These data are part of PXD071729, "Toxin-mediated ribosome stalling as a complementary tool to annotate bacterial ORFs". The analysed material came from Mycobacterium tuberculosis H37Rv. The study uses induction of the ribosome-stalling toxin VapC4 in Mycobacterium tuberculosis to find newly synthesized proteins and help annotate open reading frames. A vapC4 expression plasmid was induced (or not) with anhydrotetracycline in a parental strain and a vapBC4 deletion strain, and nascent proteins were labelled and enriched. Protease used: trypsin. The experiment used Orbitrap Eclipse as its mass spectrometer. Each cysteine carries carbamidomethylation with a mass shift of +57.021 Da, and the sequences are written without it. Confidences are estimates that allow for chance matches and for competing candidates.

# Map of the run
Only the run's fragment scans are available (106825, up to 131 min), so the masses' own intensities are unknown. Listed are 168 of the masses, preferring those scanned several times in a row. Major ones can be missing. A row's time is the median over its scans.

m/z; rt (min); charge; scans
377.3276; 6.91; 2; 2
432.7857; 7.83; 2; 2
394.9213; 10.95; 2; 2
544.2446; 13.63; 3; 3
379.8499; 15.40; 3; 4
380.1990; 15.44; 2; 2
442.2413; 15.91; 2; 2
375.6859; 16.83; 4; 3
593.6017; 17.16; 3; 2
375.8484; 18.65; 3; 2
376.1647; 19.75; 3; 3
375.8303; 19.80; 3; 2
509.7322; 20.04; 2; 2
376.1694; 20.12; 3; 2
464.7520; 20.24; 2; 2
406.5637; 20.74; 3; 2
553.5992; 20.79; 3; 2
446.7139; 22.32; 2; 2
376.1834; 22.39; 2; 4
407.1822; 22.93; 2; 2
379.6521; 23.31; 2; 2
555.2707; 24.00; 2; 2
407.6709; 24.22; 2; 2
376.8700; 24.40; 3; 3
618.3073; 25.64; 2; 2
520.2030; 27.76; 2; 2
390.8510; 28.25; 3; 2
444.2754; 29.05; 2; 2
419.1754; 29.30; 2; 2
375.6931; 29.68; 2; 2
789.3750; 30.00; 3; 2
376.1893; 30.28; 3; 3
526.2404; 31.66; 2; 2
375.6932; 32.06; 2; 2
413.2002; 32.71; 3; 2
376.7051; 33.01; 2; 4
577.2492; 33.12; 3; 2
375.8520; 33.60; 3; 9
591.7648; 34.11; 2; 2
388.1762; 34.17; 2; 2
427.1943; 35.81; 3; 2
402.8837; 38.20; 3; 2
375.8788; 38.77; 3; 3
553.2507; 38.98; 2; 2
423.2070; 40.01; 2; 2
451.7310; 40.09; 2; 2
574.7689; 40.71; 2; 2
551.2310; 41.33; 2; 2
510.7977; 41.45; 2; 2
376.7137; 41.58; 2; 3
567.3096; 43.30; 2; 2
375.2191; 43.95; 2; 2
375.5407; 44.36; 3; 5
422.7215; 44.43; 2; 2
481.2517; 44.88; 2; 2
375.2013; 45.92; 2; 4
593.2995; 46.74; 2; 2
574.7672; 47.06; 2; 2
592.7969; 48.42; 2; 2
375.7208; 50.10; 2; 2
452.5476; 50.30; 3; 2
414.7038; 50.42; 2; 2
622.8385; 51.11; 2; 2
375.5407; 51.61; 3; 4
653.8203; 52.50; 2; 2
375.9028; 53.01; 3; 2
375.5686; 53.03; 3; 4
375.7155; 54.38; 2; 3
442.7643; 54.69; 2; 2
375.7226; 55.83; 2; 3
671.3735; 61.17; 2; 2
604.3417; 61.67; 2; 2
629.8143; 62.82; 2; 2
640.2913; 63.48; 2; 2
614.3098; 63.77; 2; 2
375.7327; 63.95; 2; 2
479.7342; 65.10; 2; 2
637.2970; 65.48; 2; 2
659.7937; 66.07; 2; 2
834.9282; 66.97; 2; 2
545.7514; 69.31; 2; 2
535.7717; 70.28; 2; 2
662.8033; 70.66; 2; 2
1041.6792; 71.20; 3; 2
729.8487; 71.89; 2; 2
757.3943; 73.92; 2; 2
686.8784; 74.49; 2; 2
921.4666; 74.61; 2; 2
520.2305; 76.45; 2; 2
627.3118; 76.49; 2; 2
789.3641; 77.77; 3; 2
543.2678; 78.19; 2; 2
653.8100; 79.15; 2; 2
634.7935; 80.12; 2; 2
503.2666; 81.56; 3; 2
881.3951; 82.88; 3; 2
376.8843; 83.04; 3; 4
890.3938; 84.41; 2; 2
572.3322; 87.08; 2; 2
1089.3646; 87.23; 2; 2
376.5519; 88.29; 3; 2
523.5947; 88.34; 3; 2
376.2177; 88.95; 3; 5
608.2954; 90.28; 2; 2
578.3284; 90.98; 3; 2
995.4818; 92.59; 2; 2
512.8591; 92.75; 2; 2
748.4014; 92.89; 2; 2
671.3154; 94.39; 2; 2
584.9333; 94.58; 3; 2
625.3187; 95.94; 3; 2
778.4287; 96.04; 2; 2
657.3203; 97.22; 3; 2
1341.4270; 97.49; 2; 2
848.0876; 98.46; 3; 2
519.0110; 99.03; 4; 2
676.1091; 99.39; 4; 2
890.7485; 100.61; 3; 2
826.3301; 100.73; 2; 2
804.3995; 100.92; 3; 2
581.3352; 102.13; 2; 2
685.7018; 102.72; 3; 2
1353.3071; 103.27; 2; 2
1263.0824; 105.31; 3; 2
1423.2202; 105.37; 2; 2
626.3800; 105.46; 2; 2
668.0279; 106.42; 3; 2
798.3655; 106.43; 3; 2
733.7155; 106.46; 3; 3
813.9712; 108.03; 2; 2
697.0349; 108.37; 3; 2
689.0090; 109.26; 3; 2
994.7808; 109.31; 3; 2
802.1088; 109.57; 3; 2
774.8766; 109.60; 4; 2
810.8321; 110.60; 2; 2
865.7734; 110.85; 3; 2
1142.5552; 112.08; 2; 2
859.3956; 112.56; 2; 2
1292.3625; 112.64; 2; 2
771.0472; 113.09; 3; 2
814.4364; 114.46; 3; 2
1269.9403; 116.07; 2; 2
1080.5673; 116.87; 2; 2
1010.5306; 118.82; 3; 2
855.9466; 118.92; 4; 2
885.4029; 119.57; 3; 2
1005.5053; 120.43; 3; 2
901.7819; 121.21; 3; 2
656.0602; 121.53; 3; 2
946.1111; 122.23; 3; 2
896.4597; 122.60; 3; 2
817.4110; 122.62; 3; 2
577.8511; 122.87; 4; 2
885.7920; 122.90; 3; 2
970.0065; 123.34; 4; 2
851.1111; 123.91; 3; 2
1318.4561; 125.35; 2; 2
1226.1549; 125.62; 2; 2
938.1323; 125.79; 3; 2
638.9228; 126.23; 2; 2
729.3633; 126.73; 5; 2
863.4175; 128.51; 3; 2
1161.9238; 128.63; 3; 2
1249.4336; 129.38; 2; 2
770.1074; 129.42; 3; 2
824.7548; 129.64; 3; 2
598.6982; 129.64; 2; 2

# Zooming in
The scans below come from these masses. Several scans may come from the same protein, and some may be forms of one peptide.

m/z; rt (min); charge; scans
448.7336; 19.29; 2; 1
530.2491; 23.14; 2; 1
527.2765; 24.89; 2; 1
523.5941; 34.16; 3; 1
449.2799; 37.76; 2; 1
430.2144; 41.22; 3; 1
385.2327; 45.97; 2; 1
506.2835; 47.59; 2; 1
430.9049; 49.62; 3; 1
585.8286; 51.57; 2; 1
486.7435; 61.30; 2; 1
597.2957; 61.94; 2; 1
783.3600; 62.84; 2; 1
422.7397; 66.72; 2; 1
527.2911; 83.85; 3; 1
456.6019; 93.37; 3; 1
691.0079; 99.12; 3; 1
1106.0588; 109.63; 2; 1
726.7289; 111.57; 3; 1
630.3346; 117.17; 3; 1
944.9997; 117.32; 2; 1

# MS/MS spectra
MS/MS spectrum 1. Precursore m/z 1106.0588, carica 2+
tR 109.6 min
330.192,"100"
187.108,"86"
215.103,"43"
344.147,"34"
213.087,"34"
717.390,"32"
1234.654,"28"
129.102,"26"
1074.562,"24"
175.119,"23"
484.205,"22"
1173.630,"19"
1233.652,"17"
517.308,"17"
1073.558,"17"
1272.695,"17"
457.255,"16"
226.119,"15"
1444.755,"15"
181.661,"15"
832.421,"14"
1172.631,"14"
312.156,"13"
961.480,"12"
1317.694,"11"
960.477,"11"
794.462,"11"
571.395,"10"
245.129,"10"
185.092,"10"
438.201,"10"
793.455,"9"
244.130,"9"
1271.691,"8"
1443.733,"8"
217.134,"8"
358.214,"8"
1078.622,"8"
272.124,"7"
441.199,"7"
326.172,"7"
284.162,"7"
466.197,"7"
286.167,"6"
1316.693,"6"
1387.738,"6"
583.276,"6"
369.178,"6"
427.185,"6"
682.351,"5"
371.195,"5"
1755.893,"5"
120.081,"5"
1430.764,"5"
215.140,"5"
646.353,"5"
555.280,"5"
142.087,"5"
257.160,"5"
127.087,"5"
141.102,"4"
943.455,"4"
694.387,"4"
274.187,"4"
Labelled peaks:
175.119,y1 +R
274.187,y2 +V
517.308,y5 +SGV
646.353,y6 +E
717.390,y7 +A
832.421,y8 +D
960.477,y9 +Q
1073.558,y10 +L
1172.631,y11 +V
1271.691,y12 +V
1443.733,y14 +GD
215.103,b2 +DV
344.147,b3 +E
257.160,y2-NH3
943.455,y9-NH3
1233.652,b12-H2O
187.108,a2
226.119,internal SGV-H2O
244.130,internal SGV
272.124,internal DVG
312.156,internal PDV
326.172,internal LPD
369.178,internal PDVG
371.195,internal VGDV
484.205,internal PDVGD
583.276,internal PDVGDV
961.480,y9 isotope
1173.630,y11 isotope
Peptide: DVELPDVGDVVLQDAESGVVR
Match probability: 99%
Protein: Uncharacterized protein Rv1480 (Rv1480, P9WLX5)

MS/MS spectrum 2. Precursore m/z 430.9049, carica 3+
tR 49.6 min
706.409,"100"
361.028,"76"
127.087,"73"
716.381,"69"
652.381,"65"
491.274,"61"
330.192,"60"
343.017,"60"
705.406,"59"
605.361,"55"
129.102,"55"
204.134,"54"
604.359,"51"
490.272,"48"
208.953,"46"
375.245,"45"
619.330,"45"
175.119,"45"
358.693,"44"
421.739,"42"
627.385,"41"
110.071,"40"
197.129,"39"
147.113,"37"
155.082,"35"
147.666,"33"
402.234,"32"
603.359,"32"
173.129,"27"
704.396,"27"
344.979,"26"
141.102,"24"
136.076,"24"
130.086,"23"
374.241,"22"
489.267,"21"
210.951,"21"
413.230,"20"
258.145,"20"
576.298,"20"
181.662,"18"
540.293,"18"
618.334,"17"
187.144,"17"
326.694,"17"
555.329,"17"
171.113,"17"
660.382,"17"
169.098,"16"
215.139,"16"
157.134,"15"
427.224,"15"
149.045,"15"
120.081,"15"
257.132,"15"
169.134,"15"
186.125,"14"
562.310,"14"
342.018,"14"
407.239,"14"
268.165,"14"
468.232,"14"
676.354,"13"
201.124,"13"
Labelled peaks:
175.119,y1 +R
619.330,y5
716.381,y6 +P
358.693,y6++
427.224,y7++ +H
169.098,b2 +AP
555.329,y5-CH4SO
652.381,y6-CH4SO
326.694,y6-CH4SO++
141.102,a2
110.071,imm. H
Peptide: APAVVHPPSM[Oxidation]LR
Match probability: 90%
Protein: Uncharacterized protein Rv1480 (Rv1480, P9WLX5)

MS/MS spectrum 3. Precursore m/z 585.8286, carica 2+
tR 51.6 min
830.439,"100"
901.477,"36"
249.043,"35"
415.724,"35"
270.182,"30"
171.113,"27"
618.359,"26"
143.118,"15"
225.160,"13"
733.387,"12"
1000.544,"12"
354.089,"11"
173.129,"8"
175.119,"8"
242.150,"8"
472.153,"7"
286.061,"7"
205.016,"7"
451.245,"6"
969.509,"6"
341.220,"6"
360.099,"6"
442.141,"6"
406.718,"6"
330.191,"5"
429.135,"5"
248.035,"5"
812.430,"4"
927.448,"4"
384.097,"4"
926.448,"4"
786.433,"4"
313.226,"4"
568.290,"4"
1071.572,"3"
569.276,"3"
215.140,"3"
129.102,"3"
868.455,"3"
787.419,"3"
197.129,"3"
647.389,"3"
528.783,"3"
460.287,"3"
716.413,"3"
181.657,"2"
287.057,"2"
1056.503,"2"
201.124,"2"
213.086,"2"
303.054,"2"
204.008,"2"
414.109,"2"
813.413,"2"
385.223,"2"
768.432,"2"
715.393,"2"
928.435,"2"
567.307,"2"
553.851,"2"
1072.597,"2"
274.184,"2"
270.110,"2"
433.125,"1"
Labelled peaks:
175.119,y1 +R
460.287,y4 +ATL
618.359,y6 +GT
733.387,y7 +D
830.439,y8 +P
415.724,y8++
901.477,y9 +A
451.245,y9++
1000.544,y10 +V
1071.572,y11 +A
171.113,b2 +VA
270.182,b3 +V
341.220,b4 +A
812.430,y8-H2O
813.413,y8-NH3
406.718,y8-H2O++
143.118,a2
313.226,a4
197.129,internal TL-H2O
213.086,internal PD
215.140,internal TL
242.150,internal AVA
270.110,internal PDG
Peptide: VAVAPDGTATLR
Match probability: 99%
Protein: Conserved protein (Rv1867, P95148)

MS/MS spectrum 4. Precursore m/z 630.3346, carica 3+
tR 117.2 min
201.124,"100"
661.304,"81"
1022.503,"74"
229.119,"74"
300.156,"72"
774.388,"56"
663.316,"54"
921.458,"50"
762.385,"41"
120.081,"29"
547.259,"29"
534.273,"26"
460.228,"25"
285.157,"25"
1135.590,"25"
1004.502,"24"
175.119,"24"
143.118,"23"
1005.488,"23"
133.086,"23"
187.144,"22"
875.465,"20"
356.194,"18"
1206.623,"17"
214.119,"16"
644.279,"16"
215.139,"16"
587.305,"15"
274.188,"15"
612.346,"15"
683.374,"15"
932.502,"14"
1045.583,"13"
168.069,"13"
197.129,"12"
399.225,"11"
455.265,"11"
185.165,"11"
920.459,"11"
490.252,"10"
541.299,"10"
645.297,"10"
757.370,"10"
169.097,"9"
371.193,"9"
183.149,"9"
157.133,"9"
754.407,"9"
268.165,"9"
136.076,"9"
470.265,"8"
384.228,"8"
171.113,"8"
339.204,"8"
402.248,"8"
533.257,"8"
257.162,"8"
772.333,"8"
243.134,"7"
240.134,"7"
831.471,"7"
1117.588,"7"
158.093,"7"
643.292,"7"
Labelled peaks:
175.119,y1 +R
460.228,y5
547.259,y6 +S
661.304,y7 +N
774.388,y8 +L
921.458,y9 +F
1022.503,y10 +T
1135.590,y11 +I
1206.623,y12 +A
229.119,b2 +DL
300.156,b3 +A
399.225,b4 +V
470.265,b5 +A
541.299,b6 +A
683.374,b8 +AA
754.407,b9 +A
158.093,y1-NH3
643.292,y7-H2O
644.279,y7-NH3
1004.502,y10-H2O
201.124,a2
143.118,internal AV-CO
171.113,internal AV
187.144,internal IT-CO
197.129,internal IT-H2O
214.119,internal AAA
215.139,internal IT
285.157,internal AAAA
120.081,imm. F
Peptide: DLAVAAAAAITFLNSGGGNR
Match probability: 99%
Protein: Uncharacterized protein Rv1480 (Rv1480, P9WLX5)

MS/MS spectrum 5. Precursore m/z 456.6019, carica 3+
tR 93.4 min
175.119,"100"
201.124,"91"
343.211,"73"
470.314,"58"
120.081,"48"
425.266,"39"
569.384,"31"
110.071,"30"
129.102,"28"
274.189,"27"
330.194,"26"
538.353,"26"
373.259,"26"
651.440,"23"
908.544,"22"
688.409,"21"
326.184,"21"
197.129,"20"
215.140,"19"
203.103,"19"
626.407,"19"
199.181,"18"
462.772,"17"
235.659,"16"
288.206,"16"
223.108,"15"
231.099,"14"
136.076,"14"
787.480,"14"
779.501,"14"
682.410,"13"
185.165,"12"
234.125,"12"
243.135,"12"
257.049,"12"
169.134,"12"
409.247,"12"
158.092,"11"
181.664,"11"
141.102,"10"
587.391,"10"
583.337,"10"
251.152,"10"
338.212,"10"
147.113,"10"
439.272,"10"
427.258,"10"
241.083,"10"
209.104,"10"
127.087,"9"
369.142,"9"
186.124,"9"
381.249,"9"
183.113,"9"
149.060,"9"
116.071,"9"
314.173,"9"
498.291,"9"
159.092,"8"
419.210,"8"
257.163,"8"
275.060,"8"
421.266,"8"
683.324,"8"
Labelled peaks:
175.119,y1 +R
343.211,y3 +PA
569.384,y5 +LI
314.173,b3 +EAL
427.258,b4 +I
158.092,y1-NH3
326.184,y3-NH3
439.272,y4-NH3
409.247,b4-H2O
Peptide: EALIESGVLIPAR
Match probability: 90%
Protein: Antitoxin VapB47 (vapB47, P9WF23)

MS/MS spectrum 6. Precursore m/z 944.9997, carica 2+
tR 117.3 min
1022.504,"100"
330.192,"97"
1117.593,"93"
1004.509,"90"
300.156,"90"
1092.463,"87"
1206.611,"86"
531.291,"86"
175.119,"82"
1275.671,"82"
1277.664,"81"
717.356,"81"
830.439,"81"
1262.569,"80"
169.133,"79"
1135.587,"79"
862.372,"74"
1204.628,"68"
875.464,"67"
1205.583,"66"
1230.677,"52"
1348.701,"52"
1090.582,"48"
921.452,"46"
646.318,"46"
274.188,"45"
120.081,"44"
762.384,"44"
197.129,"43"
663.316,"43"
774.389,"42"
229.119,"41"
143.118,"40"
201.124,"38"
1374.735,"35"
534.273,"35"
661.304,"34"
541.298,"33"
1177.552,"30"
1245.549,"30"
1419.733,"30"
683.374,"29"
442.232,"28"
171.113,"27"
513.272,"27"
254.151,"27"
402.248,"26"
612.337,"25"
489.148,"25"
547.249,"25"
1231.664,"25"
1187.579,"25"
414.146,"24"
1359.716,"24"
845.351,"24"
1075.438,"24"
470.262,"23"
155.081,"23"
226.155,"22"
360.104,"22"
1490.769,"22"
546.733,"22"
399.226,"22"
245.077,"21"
The same neutral mass as scan 4, in a different charge state and at about the same time. Shared peaks include scan 4's b6, b8, y1, y7, y8, y9, y10 and y11.
Labelled peaks:
175.119,y1 +R
661.304,y7
774.389,y8 +L
921.452,y9 +F
1022.504,y10 +T
1135.587,y11 +I
1277.664,y13 +AA
1348.701,y14 +A
1419.733,y15 +A
1490.769,y16 +A
229.119,b2 +DL
300.156,b3 +A
399.226,b4 +V
470.262,b5 +A
541.298,b6 +A
612.337,b7 +A
683.374,b8 +A
201.124,a2
120.081,imm. F
Peptide: DLAVAAAAAITFLNSGGGNR
Match probability: 99%
Protein: Uncharacterized protein Rv1480 (Rv1480, P9WLX5)
Looks chimeric with: QGREEFDTELGPVVANFLLADEINR, charge 3, m/z 944.81; its peaks: y3 402.248, y4 531.291, y5 646.318, y6 717.356, y7 830.439, b7 862.372, b9 1092.463, y10 1204.628, b11 1262.569, y11 1275.671, y12 1374.735

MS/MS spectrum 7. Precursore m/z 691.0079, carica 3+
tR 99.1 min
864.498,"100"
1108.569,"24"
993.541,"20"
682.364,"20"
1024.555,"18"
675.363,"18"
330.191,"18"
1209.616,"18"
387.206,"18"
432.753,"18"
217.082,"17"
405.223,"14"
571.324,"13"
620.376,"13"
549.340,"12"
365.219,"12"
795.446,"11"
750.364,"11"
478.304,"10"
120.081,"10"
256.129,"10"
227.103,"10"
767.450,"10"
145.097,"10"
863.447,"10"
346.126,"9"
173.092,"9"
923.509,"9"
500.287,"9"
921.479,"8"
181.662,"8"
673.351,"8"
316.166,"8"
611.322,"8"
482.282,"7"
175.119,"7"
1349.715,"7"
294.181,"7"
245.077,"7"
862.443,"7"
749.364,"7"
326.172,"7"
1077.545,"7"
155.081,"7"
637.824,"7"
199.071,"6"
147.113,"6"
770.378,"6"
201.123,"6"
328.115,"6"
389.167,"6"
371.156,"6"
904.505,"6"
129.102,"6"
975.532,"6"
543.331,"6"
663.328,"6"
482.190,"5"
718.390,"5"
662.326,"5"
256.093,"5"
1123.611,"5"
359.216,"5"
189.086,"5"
Labelled peaks:
175.119,y1 +R
482.282,y4 +GLH
611.322,y5 +E
682.364,y6 +A
795.446,y7 +L
923.509,y8 +Q
1024.555,y9 +T
1123.611,y10 +V
1349.715,y12 +PE
675.363,y12++
256.093,b3-H2O
120.081,imm. F
Peptide: ADSEFTAPEVTQLAEGLHR
Match probability: 99%
Protein: Possible transcriptional regulatory protein (Probably MarR-family) (Rv0042c, P71699)

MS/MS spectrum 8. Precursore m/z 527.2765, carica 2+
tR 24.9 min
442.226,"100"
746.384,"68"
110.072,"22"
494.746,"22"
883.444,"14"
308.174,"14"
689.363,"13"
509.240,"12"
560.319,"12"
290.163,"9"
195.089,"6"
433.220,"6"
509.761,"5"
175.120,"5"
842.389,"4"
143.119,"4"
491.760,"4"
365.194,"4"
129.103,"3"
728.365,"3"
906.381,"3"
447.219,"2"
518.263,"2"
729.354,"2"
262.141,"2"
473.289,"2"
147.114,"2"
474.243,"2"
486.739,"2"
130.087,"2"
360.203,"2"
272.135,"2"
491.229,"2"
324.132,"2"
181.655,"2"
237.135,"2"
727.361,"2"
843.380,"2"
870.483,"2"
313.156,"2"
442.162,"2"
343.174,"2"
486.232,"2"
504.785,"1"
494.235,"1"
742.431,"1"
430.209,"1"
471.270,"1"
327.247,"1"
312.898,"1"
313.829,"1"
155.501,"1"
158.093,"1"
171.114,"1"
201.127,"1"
Labelled peaks:
175.120,y1 +R
360.203,y3 +AN
473.289,y4 +L
560.319,y5 +S
689.363,y6 +E
746.384,y7 +G
883.444,y8 +H
442.226,y8++
491.760,y9++ +V
171.114,b2 +AV
308.174,b3 +H
365.194,b4 +G
494.235,b5 +E
158.093,y1-NH3
272.135,y2-NH3
343.174,y3-NH3
729.354,y7-NH3
433.220,y8-H2O++
290.163,b3-H2O
143.119,a2
195.089,internal HG
201.127,internal SL
237.135,internal VH
324.132,internal HGE
110.072,imm. H
Peptide: AVHGESLANR
Match probability: 99%
Protein: Possible transcriptional regulatory protein (Probably MarR-family) (Rv0042c, P71699)

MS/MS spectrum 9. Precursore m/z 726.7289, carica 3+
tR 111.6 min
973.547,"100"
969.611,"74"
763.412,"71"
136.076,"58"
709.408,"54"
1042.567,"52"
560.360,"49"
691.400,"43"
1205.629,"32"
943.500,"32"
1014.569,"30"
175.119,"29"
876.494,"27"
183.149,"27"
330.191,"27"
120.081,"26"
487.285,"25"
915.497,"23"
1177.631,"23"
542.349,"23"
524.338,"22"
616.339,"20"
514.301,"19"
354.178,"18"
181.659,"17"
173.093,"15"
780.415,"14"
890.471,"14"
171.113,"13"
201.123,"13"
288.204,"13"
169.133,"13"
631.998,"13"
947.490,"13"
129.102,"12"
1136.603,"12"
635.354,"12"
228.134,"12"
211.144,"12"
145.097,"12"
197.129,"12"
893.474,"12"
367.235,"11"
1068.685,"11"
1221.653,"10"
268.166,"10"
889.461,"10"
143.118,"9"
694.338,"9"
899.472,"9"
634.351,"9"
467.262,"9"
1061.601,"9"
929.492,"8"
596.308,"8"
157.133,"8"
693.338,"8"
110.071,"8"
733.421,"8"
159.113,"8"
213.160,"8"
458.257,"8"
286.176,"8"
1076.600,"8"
Labelled peaks:
175.119,y1 +R
288.204,y2 +L
616.339,y5 +EQA
763.412,y6 +F
876.494,y7 +I
973.547,y8 +P
1136.603,y9 +Y
228.134,b2 +IN
709.408,b6
943.500,b8 +AY
1042.567,b9 +V
1205.629,b10 +Y
1014.569,a9
1177.631,a10
183.149,internal PI-CO
211.144,internal PI
120.081,imm. F
136.076,imm. Y
Peptide: INLDRPAYVYPIFEQALR
Match probability: 99%
Protein: Conserved protein (Rv1867, P95148)

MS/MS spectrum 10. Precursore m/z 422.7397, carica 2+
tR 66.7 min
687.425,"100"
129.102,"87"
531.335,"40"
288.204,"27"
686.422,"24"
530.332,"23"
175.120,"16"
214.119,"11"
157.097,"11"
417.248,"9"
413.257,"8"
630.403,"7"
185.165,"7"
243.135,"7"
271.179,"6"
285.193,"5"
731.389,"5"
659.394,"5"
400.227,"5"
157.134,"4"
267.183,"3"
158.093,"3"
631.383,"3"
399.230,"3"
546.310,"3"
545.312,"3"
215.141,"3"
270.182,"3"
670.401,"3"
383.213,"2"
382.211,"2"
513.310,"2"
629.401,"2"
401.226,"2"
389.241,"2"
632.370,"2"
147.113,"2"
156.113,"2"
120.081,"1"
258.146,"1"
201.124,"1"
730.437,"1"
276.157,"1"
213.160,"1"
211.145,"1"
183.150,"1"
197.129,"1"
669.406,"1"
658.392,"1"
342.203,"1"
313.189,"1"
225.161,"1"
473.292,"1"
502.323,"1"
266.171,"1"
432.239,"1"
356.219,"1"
Labelled peaks:
175.120,y1 +R
432.239,y3 +WA
545.312,y4 +L
731.389,y6 +GE
158.093,y1-NH3
Peptide: IGELWAR
Match probability: 45%
Protein: Conserved protein (Rv1867, P95148), if the peptide is right

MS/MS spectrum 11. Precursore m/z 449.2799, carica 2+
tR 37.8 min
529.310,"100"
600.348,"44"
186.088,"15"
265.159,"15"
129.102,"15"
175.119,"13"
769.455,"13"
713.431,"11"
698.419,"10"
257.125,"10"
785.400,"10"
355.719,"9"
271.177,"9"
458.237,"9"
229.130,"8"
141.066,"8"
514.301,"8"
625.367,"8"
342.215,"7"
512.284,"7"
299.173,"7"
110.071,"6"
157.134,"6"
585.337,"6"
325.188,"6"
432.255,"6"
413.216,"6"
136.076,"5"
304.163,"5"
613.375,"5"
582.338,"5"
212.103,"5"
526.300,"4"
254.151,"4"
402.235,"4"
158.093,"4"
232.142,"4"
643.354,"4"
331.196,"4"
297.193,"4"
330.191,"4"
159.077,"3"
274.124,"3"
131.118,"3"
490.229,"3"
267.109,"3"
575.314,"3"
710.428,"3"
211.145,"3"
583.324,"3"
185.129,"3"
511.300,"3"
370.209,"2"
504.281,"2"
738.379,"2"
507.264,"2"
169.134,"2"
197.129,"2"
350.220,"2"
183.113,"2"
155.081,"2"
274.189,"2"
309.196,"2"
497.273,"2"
Labelled peaks:
175.119,y1 +R
304.163,y2 +E
514.301,y4 +PL
585.337,y5 +A
698.419,y6 +L
769.455,y7 +A
158.093,y1-NH3
497.273,y4-NH3
183.113,b2-NH3
Peptide: KALAPLER
Match probability: 90%
Protein: Possible transcriptional regulatory protein (Probably MarR-family) (Rv0042c, P71699)
Looks chimeric with: LCVLHEK, charge 2, m/z 449.74; its peaks: b2 274.124, y3 413.216, y4 526.300, y5 625.367, y6 785.400

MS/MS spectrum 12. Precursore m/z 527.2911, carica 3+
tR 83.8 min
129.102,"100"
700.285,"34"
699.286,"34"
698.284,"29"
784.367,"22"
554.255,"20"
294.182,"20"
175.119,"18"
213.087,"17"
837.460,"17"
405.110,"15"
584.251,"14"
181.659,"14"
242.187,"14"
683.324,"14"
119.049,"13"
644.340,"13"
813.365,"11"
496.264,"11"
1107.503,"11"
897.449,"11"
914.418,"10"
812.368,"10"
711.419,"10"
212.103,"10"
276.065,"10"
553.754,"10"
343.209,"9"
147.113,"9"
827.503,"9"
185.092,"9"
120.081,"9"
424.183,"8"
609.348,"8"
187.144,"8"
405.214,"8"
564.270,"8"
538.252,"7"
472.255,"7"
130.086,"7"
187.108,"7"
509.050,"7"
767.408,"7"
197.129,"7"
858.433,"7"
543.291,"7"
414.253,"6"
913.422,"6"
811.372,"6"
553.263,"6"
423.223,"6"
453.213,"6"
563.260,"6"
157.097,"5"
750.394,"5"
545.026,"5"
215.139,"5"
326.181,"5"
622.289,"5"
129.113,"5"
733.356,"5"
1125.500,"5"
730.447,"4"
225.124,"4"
Labelled peaks:
175.119,y1 +R
343.209,y3 +PA
472.255,y4 +E
543.291,y5 +A
644.340,y6 +T
858.433,y8 +DV
496.264,b4
609.348,b5 +L
837.460,b7 +LD
326.181,y3-NH3
129.113,a1
Peptide: RPQNLLDVTAEPAR
Match probability: 90%
Protein: Antitoxin VapB47 (vapB47, P9WF23)
Looks chimeric with: GVLTVMYDR, charge 2, m/z 527.27; its peaks: b2 157.097, y3 453.213, y4 584.251, y5 683.324, y6 784.367, y7 897.449

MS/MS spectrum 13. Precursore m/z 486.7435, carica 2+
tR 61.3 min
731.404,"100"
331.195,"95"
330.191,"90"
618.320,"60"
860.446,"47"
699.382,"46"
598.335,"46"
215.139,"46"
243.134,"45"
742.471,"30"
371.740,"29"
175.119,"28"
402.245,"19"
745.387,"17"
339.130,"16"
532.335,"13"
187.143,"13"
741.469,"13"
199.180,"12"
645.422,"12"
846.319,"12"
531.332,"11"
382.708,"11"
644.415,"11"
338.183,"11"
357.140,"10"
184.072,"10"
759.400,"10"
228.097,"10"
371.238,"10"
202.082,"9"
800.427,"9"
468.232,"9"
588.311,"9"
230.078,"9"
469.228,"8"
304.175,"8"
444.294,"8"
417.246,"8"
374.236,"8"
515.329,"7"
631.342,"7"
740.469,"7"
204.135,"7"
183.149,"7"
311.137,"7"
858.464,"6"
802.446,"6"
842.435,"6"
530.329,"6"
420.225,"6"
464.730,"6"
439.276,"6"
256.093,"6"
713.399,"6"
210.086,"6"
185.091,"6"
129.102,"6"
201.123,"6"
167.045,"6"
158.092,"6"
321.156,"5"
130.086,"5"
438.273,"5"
Labelled peaks:
175.119,y1 +R
338.183,y2 +Y
598.335,y4 +IF
699.382,y5 +T
800.427,y6 +T
158.092,y1-NH3
321.156,y2-NH3
420.225,y7-H2O++
256.093,b3-H2O
357.140,b4-H2O
Peptide: DGTTIFYR
Match probability: 99%
Protein: HTH-type transcriptional regulator KmtR (kmtR, O53838)
Looks chimeric with: IEISELNR, charge 2, m/z 487.27; its peaks: b2 243.134, y3 402.245, y5 618.320, y6 731.404, y7 860.446

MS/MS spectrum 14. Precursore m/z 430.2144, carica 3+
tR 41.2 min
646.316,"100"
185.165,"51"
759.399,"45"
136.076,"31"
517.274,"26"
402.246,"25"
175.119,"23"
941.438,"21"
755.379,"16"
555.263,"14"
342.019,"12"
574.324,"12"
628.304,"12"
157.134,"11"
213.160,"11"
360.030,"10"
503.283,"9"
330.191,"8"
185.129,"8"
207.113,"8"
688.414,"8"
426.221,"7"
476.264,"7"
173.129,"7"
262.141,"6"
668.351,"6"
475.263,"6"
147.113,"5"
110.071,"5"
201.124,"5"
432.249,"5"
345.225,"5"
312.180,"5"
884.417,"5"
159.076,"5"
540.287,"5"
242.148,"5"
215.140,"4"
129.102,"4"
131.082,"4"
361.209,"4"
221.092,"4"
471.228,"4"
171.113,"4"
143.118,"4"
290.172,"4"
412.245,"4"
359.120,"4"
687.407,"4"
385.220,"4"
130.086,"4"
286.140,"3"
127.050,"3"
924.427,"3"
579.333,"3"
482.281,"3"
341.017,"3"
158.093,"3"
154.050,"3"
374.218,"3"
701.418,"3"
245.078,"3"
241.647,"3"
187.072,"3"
Labelled peaks:
175.119,y1 +R
312.180,y2 +H
426.221,y3 +N
555.263,y4 +E
668.351,y5 +I
755.379,y6 +S
884.417,y7 +E
941.438,y8 +G
471.228,y8++
185.129,b2 +IA
158.093,y1-NH3
924.427,y8-NH3
157.134,a2
110.071,imm. H
136.076,imm. Y
Peptide: IAYGESIENHR
Match probability: 99%
Protein: Conserved protein (Rv1867, P95148)

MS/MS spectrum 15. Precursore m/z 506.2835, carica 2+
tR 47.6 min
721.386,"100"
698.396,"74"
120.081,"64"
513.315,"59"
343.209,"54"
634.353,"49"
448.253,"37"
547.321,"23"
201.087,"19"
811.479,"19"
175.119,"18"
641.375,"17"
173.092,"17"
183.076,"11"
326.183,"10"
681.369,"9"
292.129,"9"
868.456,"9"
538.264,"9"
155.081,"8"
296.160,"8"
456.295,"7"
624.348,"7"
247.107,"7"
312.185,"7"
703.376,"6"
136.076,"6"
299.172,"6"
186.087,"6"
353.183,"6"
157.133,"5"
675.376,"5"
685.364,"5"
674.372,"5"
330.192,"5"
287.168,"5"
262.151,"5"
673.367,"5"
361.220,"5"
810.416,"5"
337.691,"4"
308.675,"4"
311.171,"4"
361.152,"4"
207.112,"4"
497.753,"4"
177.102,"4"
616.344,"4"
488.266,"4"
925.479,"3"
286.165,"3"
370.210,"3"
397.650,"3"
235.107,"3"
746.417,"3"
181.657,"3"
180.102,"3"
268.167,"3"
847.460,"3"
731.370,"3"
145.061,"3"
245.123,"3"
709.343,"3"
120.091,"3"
Labelled peaks:
175.119,y1 +R
343.209,y3 +PA
456.295,y4 +I
513.315,y5 +G
641.375,y6 +Q
698.396,y7 +G
811.479,y8 +L
201.087,b2 +EA
326.183,y3-NH3
624.348,y6-NH3
681.369,y7-NH3
183.076,b2-H2O
296.160,b3-H2O
353.183,b4-H2O
538.264,b6-H2O
173.092,a2
186.087,internal GQ
268.167,internal GIP
299.172,internal LGQ
370.210,internal ALGQ
Peptide: EALGQGIPAR
Match probability: 90%
Protein: 5-methyltetrahydropteroyltriglutamate--homocysteine methyltransferase (metE, P9WK07)

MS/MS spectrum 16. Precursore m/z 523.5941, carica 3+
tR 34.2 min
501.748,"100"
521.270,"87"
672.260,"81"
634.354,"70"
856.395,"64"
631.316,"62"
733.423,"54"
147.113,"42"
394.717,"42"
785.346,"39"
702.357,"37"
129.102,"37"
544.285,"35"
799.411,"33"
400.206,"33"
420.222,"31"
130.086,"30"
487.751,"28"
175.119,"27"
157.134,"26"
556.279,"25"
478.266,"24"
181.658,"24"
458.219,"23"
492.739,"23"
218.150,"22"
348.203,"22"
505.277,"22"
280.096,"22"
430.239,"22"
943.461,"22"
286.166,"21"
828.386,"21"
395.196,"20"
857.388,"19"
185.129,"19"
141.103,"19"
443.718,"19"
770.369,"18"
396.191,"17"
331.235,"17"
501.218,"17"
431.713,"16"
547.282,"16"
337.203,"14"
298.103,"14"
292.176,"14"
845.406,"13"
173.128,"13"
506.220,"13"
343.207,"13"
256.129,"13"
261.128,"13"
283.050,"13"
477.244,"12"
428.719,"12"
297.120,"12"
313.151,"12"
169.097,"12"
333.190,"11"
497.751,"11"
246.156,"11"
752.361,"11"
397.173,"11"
Labelled peaks:
175.119,y1 +R
246.156,y2 +A
343.207,y3 +P
430.239,y4 +S
544.285,y5 +N
631.316,y6 +S
702.357,y7 +A
799.411,y8 +P
400.206,y8++
428.719,y9++ +G
943.461,y10 +S
556.279,y12++ +PA
185.129,b2 +LA
770.369,b9
752.361,b9-H2O
157.134,a2
256.129,internal PAS
313.151,internal PASG
Peptide: LASGEPASGPASNSPAR
Match probability: 99%
Protein: Possible transcriptional regulatory protein (Probably MarR-family) (Rv0042c, P71699)

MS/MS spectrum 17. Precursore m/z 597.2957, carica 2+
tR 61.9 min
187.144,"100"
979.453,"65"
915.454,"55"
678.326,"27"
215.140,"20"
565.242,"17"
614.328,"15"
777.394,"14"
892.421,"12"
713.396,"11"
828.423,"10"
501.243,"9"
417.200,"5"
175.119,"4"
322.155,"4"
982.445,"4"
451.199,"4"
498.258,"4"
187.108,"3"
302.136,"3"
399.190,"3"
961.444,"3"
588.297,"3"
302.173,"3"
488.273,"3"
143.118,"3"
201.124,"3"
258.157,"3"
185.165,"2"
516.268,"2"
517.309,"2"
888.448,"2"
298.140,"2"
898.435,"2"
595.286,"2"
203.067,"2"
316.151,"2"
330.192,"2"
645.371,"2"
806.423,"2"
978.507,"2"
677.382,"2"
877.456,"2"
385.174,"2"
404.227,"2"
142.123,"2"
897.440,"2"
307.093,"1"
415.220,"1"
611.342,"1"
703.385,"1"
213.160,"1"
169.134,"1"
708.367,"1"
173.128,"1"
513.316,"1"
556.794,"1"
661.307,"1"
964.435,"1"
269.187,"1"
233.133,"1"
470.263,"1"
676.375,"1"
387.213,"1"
Labelled peaks:
175.119,y1 +R
322.155,y2 +M[Oxidation]
451.199,y3 +E
565.242,y4 +N
678.326,y5 +L
777.394,y6 +V
892.421,y7 +D
979.453,y8 +S
215.140,b2 +TL
302.173,b3 +S
417.200,b4 +D
516.268,b5 +V
258.157,y2-CH4SO
501.243,y4-CH4SO
614.328,y5-CH4SO
713.396,y6-CH4SO
828.423,y7-CH4SO
915.454,y8-CH4SO
961.444,y8-H2O
399.190,b4-H2O
498.258,b5-H2O
611.342,b6-H2O
187.144,a2
488.273,a5
588.297,p-H2O++
173.128,internal LS-CO
185.165,internal VL-CO
201.124,internal LS
203.067,internal SD
213.160,internal VL
298.140,internal LSD-H2O
302.136,internal SDV
316.151,internal LSD
415.220,internal LSDV
Peptide: TLSDVLNEM[Oxidation]R
Match probability: 99%
Protein: Antitoxin VapB47 (vapB47, P9WF23)

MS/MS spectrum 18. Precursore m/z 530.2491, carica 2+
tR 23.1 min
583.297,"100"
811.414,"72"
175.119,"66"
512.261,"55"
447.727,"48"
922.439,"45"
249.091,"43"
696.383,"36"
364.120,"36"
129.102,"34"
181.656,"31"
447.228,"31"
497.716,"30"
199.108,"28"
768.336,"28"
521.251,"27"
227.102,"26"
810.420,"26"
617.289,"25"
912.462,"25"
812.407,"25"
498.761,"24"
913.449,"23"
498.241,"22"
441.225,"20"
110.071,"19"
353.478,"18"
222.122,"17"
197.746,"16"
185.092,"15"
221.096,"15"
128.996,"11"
Labelled peaks:
175.119,y1 +R
441.225,y3 +HE
512.261,y4 +A
583.297,y5 +A
696.383,y6 +L
811.414,y7 +D
912.462,y8 +T
249.091,b2 +M[Oxidation]T
364.120,b3 +D
447.727,y8-H2O++
185.092,b2-CH4SO
221.096,a2
521.251,p-H2O++
110.071,imm. H
Peptide: M[Oxidation]TDLAAHER
Match probability: 99%
Protein: Possible transcriptional regulatory protein (Probably MarR-family) (Rv0042c, P71699)

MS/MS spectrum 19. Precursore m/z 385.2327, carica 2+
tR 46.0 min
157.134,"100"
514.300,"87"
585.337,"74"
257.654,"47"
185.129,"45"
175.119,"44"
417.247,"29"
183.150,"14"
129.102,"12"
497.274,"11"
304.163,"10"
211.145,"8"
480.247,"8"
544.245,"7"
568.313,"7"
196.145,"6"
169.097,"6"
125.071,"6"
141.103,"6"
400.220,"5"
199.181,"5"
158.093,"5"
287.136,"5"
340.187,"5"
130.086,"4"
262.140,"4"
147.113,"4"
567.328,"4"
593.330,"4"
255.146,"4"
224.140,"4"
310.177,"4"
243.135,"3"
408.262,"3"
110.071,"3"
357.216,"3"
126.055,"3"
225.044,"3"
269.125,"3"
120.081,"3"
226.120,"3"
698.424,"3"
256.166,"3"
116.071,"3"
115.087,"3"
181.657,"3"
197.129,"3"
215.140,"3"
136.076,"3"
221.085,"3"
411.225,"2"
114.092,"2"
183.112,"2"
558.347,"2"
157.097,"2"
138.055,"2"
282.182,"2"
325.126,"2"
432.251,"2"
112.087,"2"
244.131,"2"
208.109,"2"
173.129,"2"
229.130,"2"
Relative to scan 11, this peptide measures about 128.09 Da lighter. Recurring here: that scan's y1, y2, y4, y5 and y6.
Labelled peaks:
175.119,y1 +R
304.163,y2 +E
417.247,y3 +L
514.300,y4 +P
257.654,y4++
585.337,y5 +A
698.424,y6 +L
185.129,b2 +AL
256.166,b3 +A
158.093,y1-NH3
287.136,y2-NH3
400.220,y3-NH3
497.274,y4-NH3
567.328,y5-H2O
568.313,y5-NH3
157.134,a2
141.103,internal AP-CO
169.097,internal AP
183.150,internal PL-CO
211.145,internal PL
215.140,internal LE-CO
243.135,internal LE
282.182,internal LAP
340.187,internal PLE
411.225,internal APLE
112.087,imm. R-NH3
Peptide: ALAPLER
Match probability: 99%
Protein: Possible transcriptional regulatory protein (Probably MarR-family) (Rv0042c, P71699)

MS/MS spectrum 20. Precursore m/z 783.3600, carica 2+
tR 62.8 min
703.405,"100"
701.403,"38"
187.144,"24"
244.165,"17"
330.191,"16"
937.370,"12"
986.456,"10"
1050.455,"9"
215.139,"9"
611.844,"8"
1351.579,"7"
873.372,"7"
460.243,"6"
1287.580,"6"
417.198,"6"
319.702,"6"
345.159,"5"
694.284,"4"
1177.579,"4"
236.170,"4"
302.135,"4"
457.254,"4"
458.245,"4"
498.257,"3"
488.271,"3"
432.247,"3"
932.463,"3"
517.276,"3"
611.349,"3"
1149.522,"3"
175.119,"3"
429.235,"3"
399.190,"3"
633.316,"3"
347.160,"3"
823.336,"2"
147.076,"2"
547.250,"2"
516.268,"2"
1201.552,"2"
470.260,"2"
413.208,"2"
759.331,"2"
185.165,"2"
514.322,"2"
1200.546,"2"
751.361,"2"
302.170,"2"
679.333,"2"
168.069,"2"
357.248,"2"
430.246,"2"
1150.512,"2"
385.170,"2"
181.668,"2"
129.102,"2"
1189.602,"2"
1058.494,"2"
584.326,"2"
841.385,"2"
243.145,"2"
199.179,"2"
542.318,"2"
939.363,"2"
Relative to scan 17, this peptide measures about 372.13 Da heavier. Recurring here: that scan's b2, b3, b4 and b5. Moved by the same mass: scan 17's y1 to 547.250 (y4 here), y2 to 694.284 (y5 here), y4 to 937.370 (y7 here), y5 to 1050.455 (y8 here), y6 to 1149.522 (y9 here).
Labelled peaks:
147.076,y1 +Q
547.250,y4 +RDE
694.284,y5 +M[Oxidation]
937.370,y7 +NE
1050.455,y8 +L
1149.522,y9 +V
1351.579,y11 +SD
215.139,b2 +TL
302.170,b3 +S
417.198,b4 +D
516.268,b5 +V
759.331,y6-CH4SO
873.372,y7-CH4SO
986.456,y8-CH4SO
1200.546,y10-CH4SO
1287.580,y11-CH4SO
399.190,b4-H2O
498.257,b5-H2O
187.144,a2
488.271,a5
751.361,p-CH4SO++
302.135,internal SDV
1201.552,y10-CH4SO isotope
Peptide: TLSDVLNEM[Oxidation]RDEQ
Match probability: 99%
Protein: Antitoxin VapB47 (vapB47, P9WF23)

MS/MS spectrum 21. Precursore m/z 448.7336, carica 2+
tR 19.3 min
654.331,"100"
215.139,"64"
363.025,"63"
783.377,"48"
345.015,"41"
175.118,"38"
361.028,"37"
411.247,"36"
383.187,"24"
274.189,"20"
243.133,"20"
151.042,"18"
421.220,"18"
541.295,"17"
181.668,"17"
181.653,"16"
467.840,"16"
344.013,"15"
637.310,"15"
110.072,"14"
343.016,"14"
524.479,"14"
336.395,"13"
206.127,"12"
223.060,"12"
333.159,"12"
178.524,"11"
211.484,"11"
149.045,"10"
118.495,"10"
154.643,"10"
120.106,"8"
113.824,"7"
Labelled peaks:
175.118,y1 +R
274.189,y2 +V
411.247,y3 +H
654.331,y5 +NE
783.377,y6 +E
243.133,b2 +LE
637.310,y5-NH3
383.187,y6-H2O++
215.139,a2
110.072,imm. H
Peptide: LENEHVR
Match probability: 99%
Protein: HTH-type transcriptional regulator KmtR (kmtR, O53838)

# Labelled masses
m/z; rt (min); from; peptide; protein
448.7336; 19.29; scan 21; LENEHVR; kmtR
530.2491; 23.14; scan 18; M[Oxidation]TDLAAHER; Possible transcriptional regulatory protein (Probably MarR-family) (P71699)
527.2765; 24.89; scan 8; AVHGESLANR; Possible transcriptional regulatory protein (Probably MarR-family) (P71699)
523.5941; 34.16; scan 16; LASGEPASGPASNSPAR; Possible transcriptional regulatory protein (Probably MarR-family) (P71699)
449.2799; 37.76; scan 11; KALAPLER; Possible transcriptional regulatory protein (Probably MarR-family) (P71699)
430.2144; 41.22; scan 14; IAYGESIENHR; Conserved protein (P95148)
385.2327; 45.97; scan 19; ALAPLER; Possible transcriptional regulatory protein (Probably MarR-family) (P71699)
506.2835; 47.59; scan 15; EALGQGIPAR; metE
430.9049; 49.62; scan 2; APAVVHPPSM[Oxidation]LR; Rv1480
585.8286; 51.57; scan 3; VAVAPDGTATLR; Conserved protein (P95148)
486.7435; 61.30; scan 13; DGTTIFYR; kmtR
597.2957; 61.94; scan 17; TLSDVLNEM[Oxidation]R; vapB47
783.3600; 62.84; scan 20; TLSDVLNEM[Oxidation]RDEQ; vapB47
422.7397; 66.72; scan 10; IGELWAR (only a guess); Conserved protein (P95148), if the peptide is right
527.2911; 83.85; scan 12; RPQNLLDVTAEPAR; vapB47
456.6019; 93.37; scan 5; EALIESGVLIPAR; vapB47
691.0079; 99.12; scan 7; ADSEFTAPEVTQLAEGLHR; Possible transcriptional regulatory protein (Probably MarR-family) (P71699)
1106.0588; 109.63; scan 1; DVELPDVGDVVLQDAESGVVR; Rv1480
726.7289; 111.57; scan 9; INLDRPAYVYPIFEQALR; Conserved protein (P95148)
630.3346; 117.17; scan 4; DLAVAAAAAITFLNSGGGNR; Rv1480
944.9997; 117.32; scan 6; DLAVAAAAAITFLNSGGGNR; Rv1480

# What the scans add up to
- Scans 1, 2, 4 and 6: 3 peptides of Uncharacterized protein Rv1480 (Rv1480, P9WLX5). These scans cover residues 6-17, 119-138 and 234-254 of its 317 residues.
- Scans 3, 9 and 14: 3 peptides of Conserved protein (Rv1867, P95148). These scans cover residues 161-189 and 483-494 of its 494 residues. Scan 10 may belong here too.
- Scans 5, 12, 17 and 20: 4 peptides of Antitoxin VapB47 (vapB47, P9WF23). These scans cover residues 56-82 and 87-99 of its 99 residues.
- Scans 7, 8, 11, 16, 18 and 19: 6 peptides of Possible transcriptional regulatory protein (Probably MarR-family) (Rv0042c, P71699). These scans cover residues 43-61, 102-110, 151-160 and 181-205 of its 208 residues.
- Scans 13 and 21: 2 peptides of HTH-type transcriptional regulator KmtR (kmtR, O53838). These scans cover residues 76-90 of its 130 residues.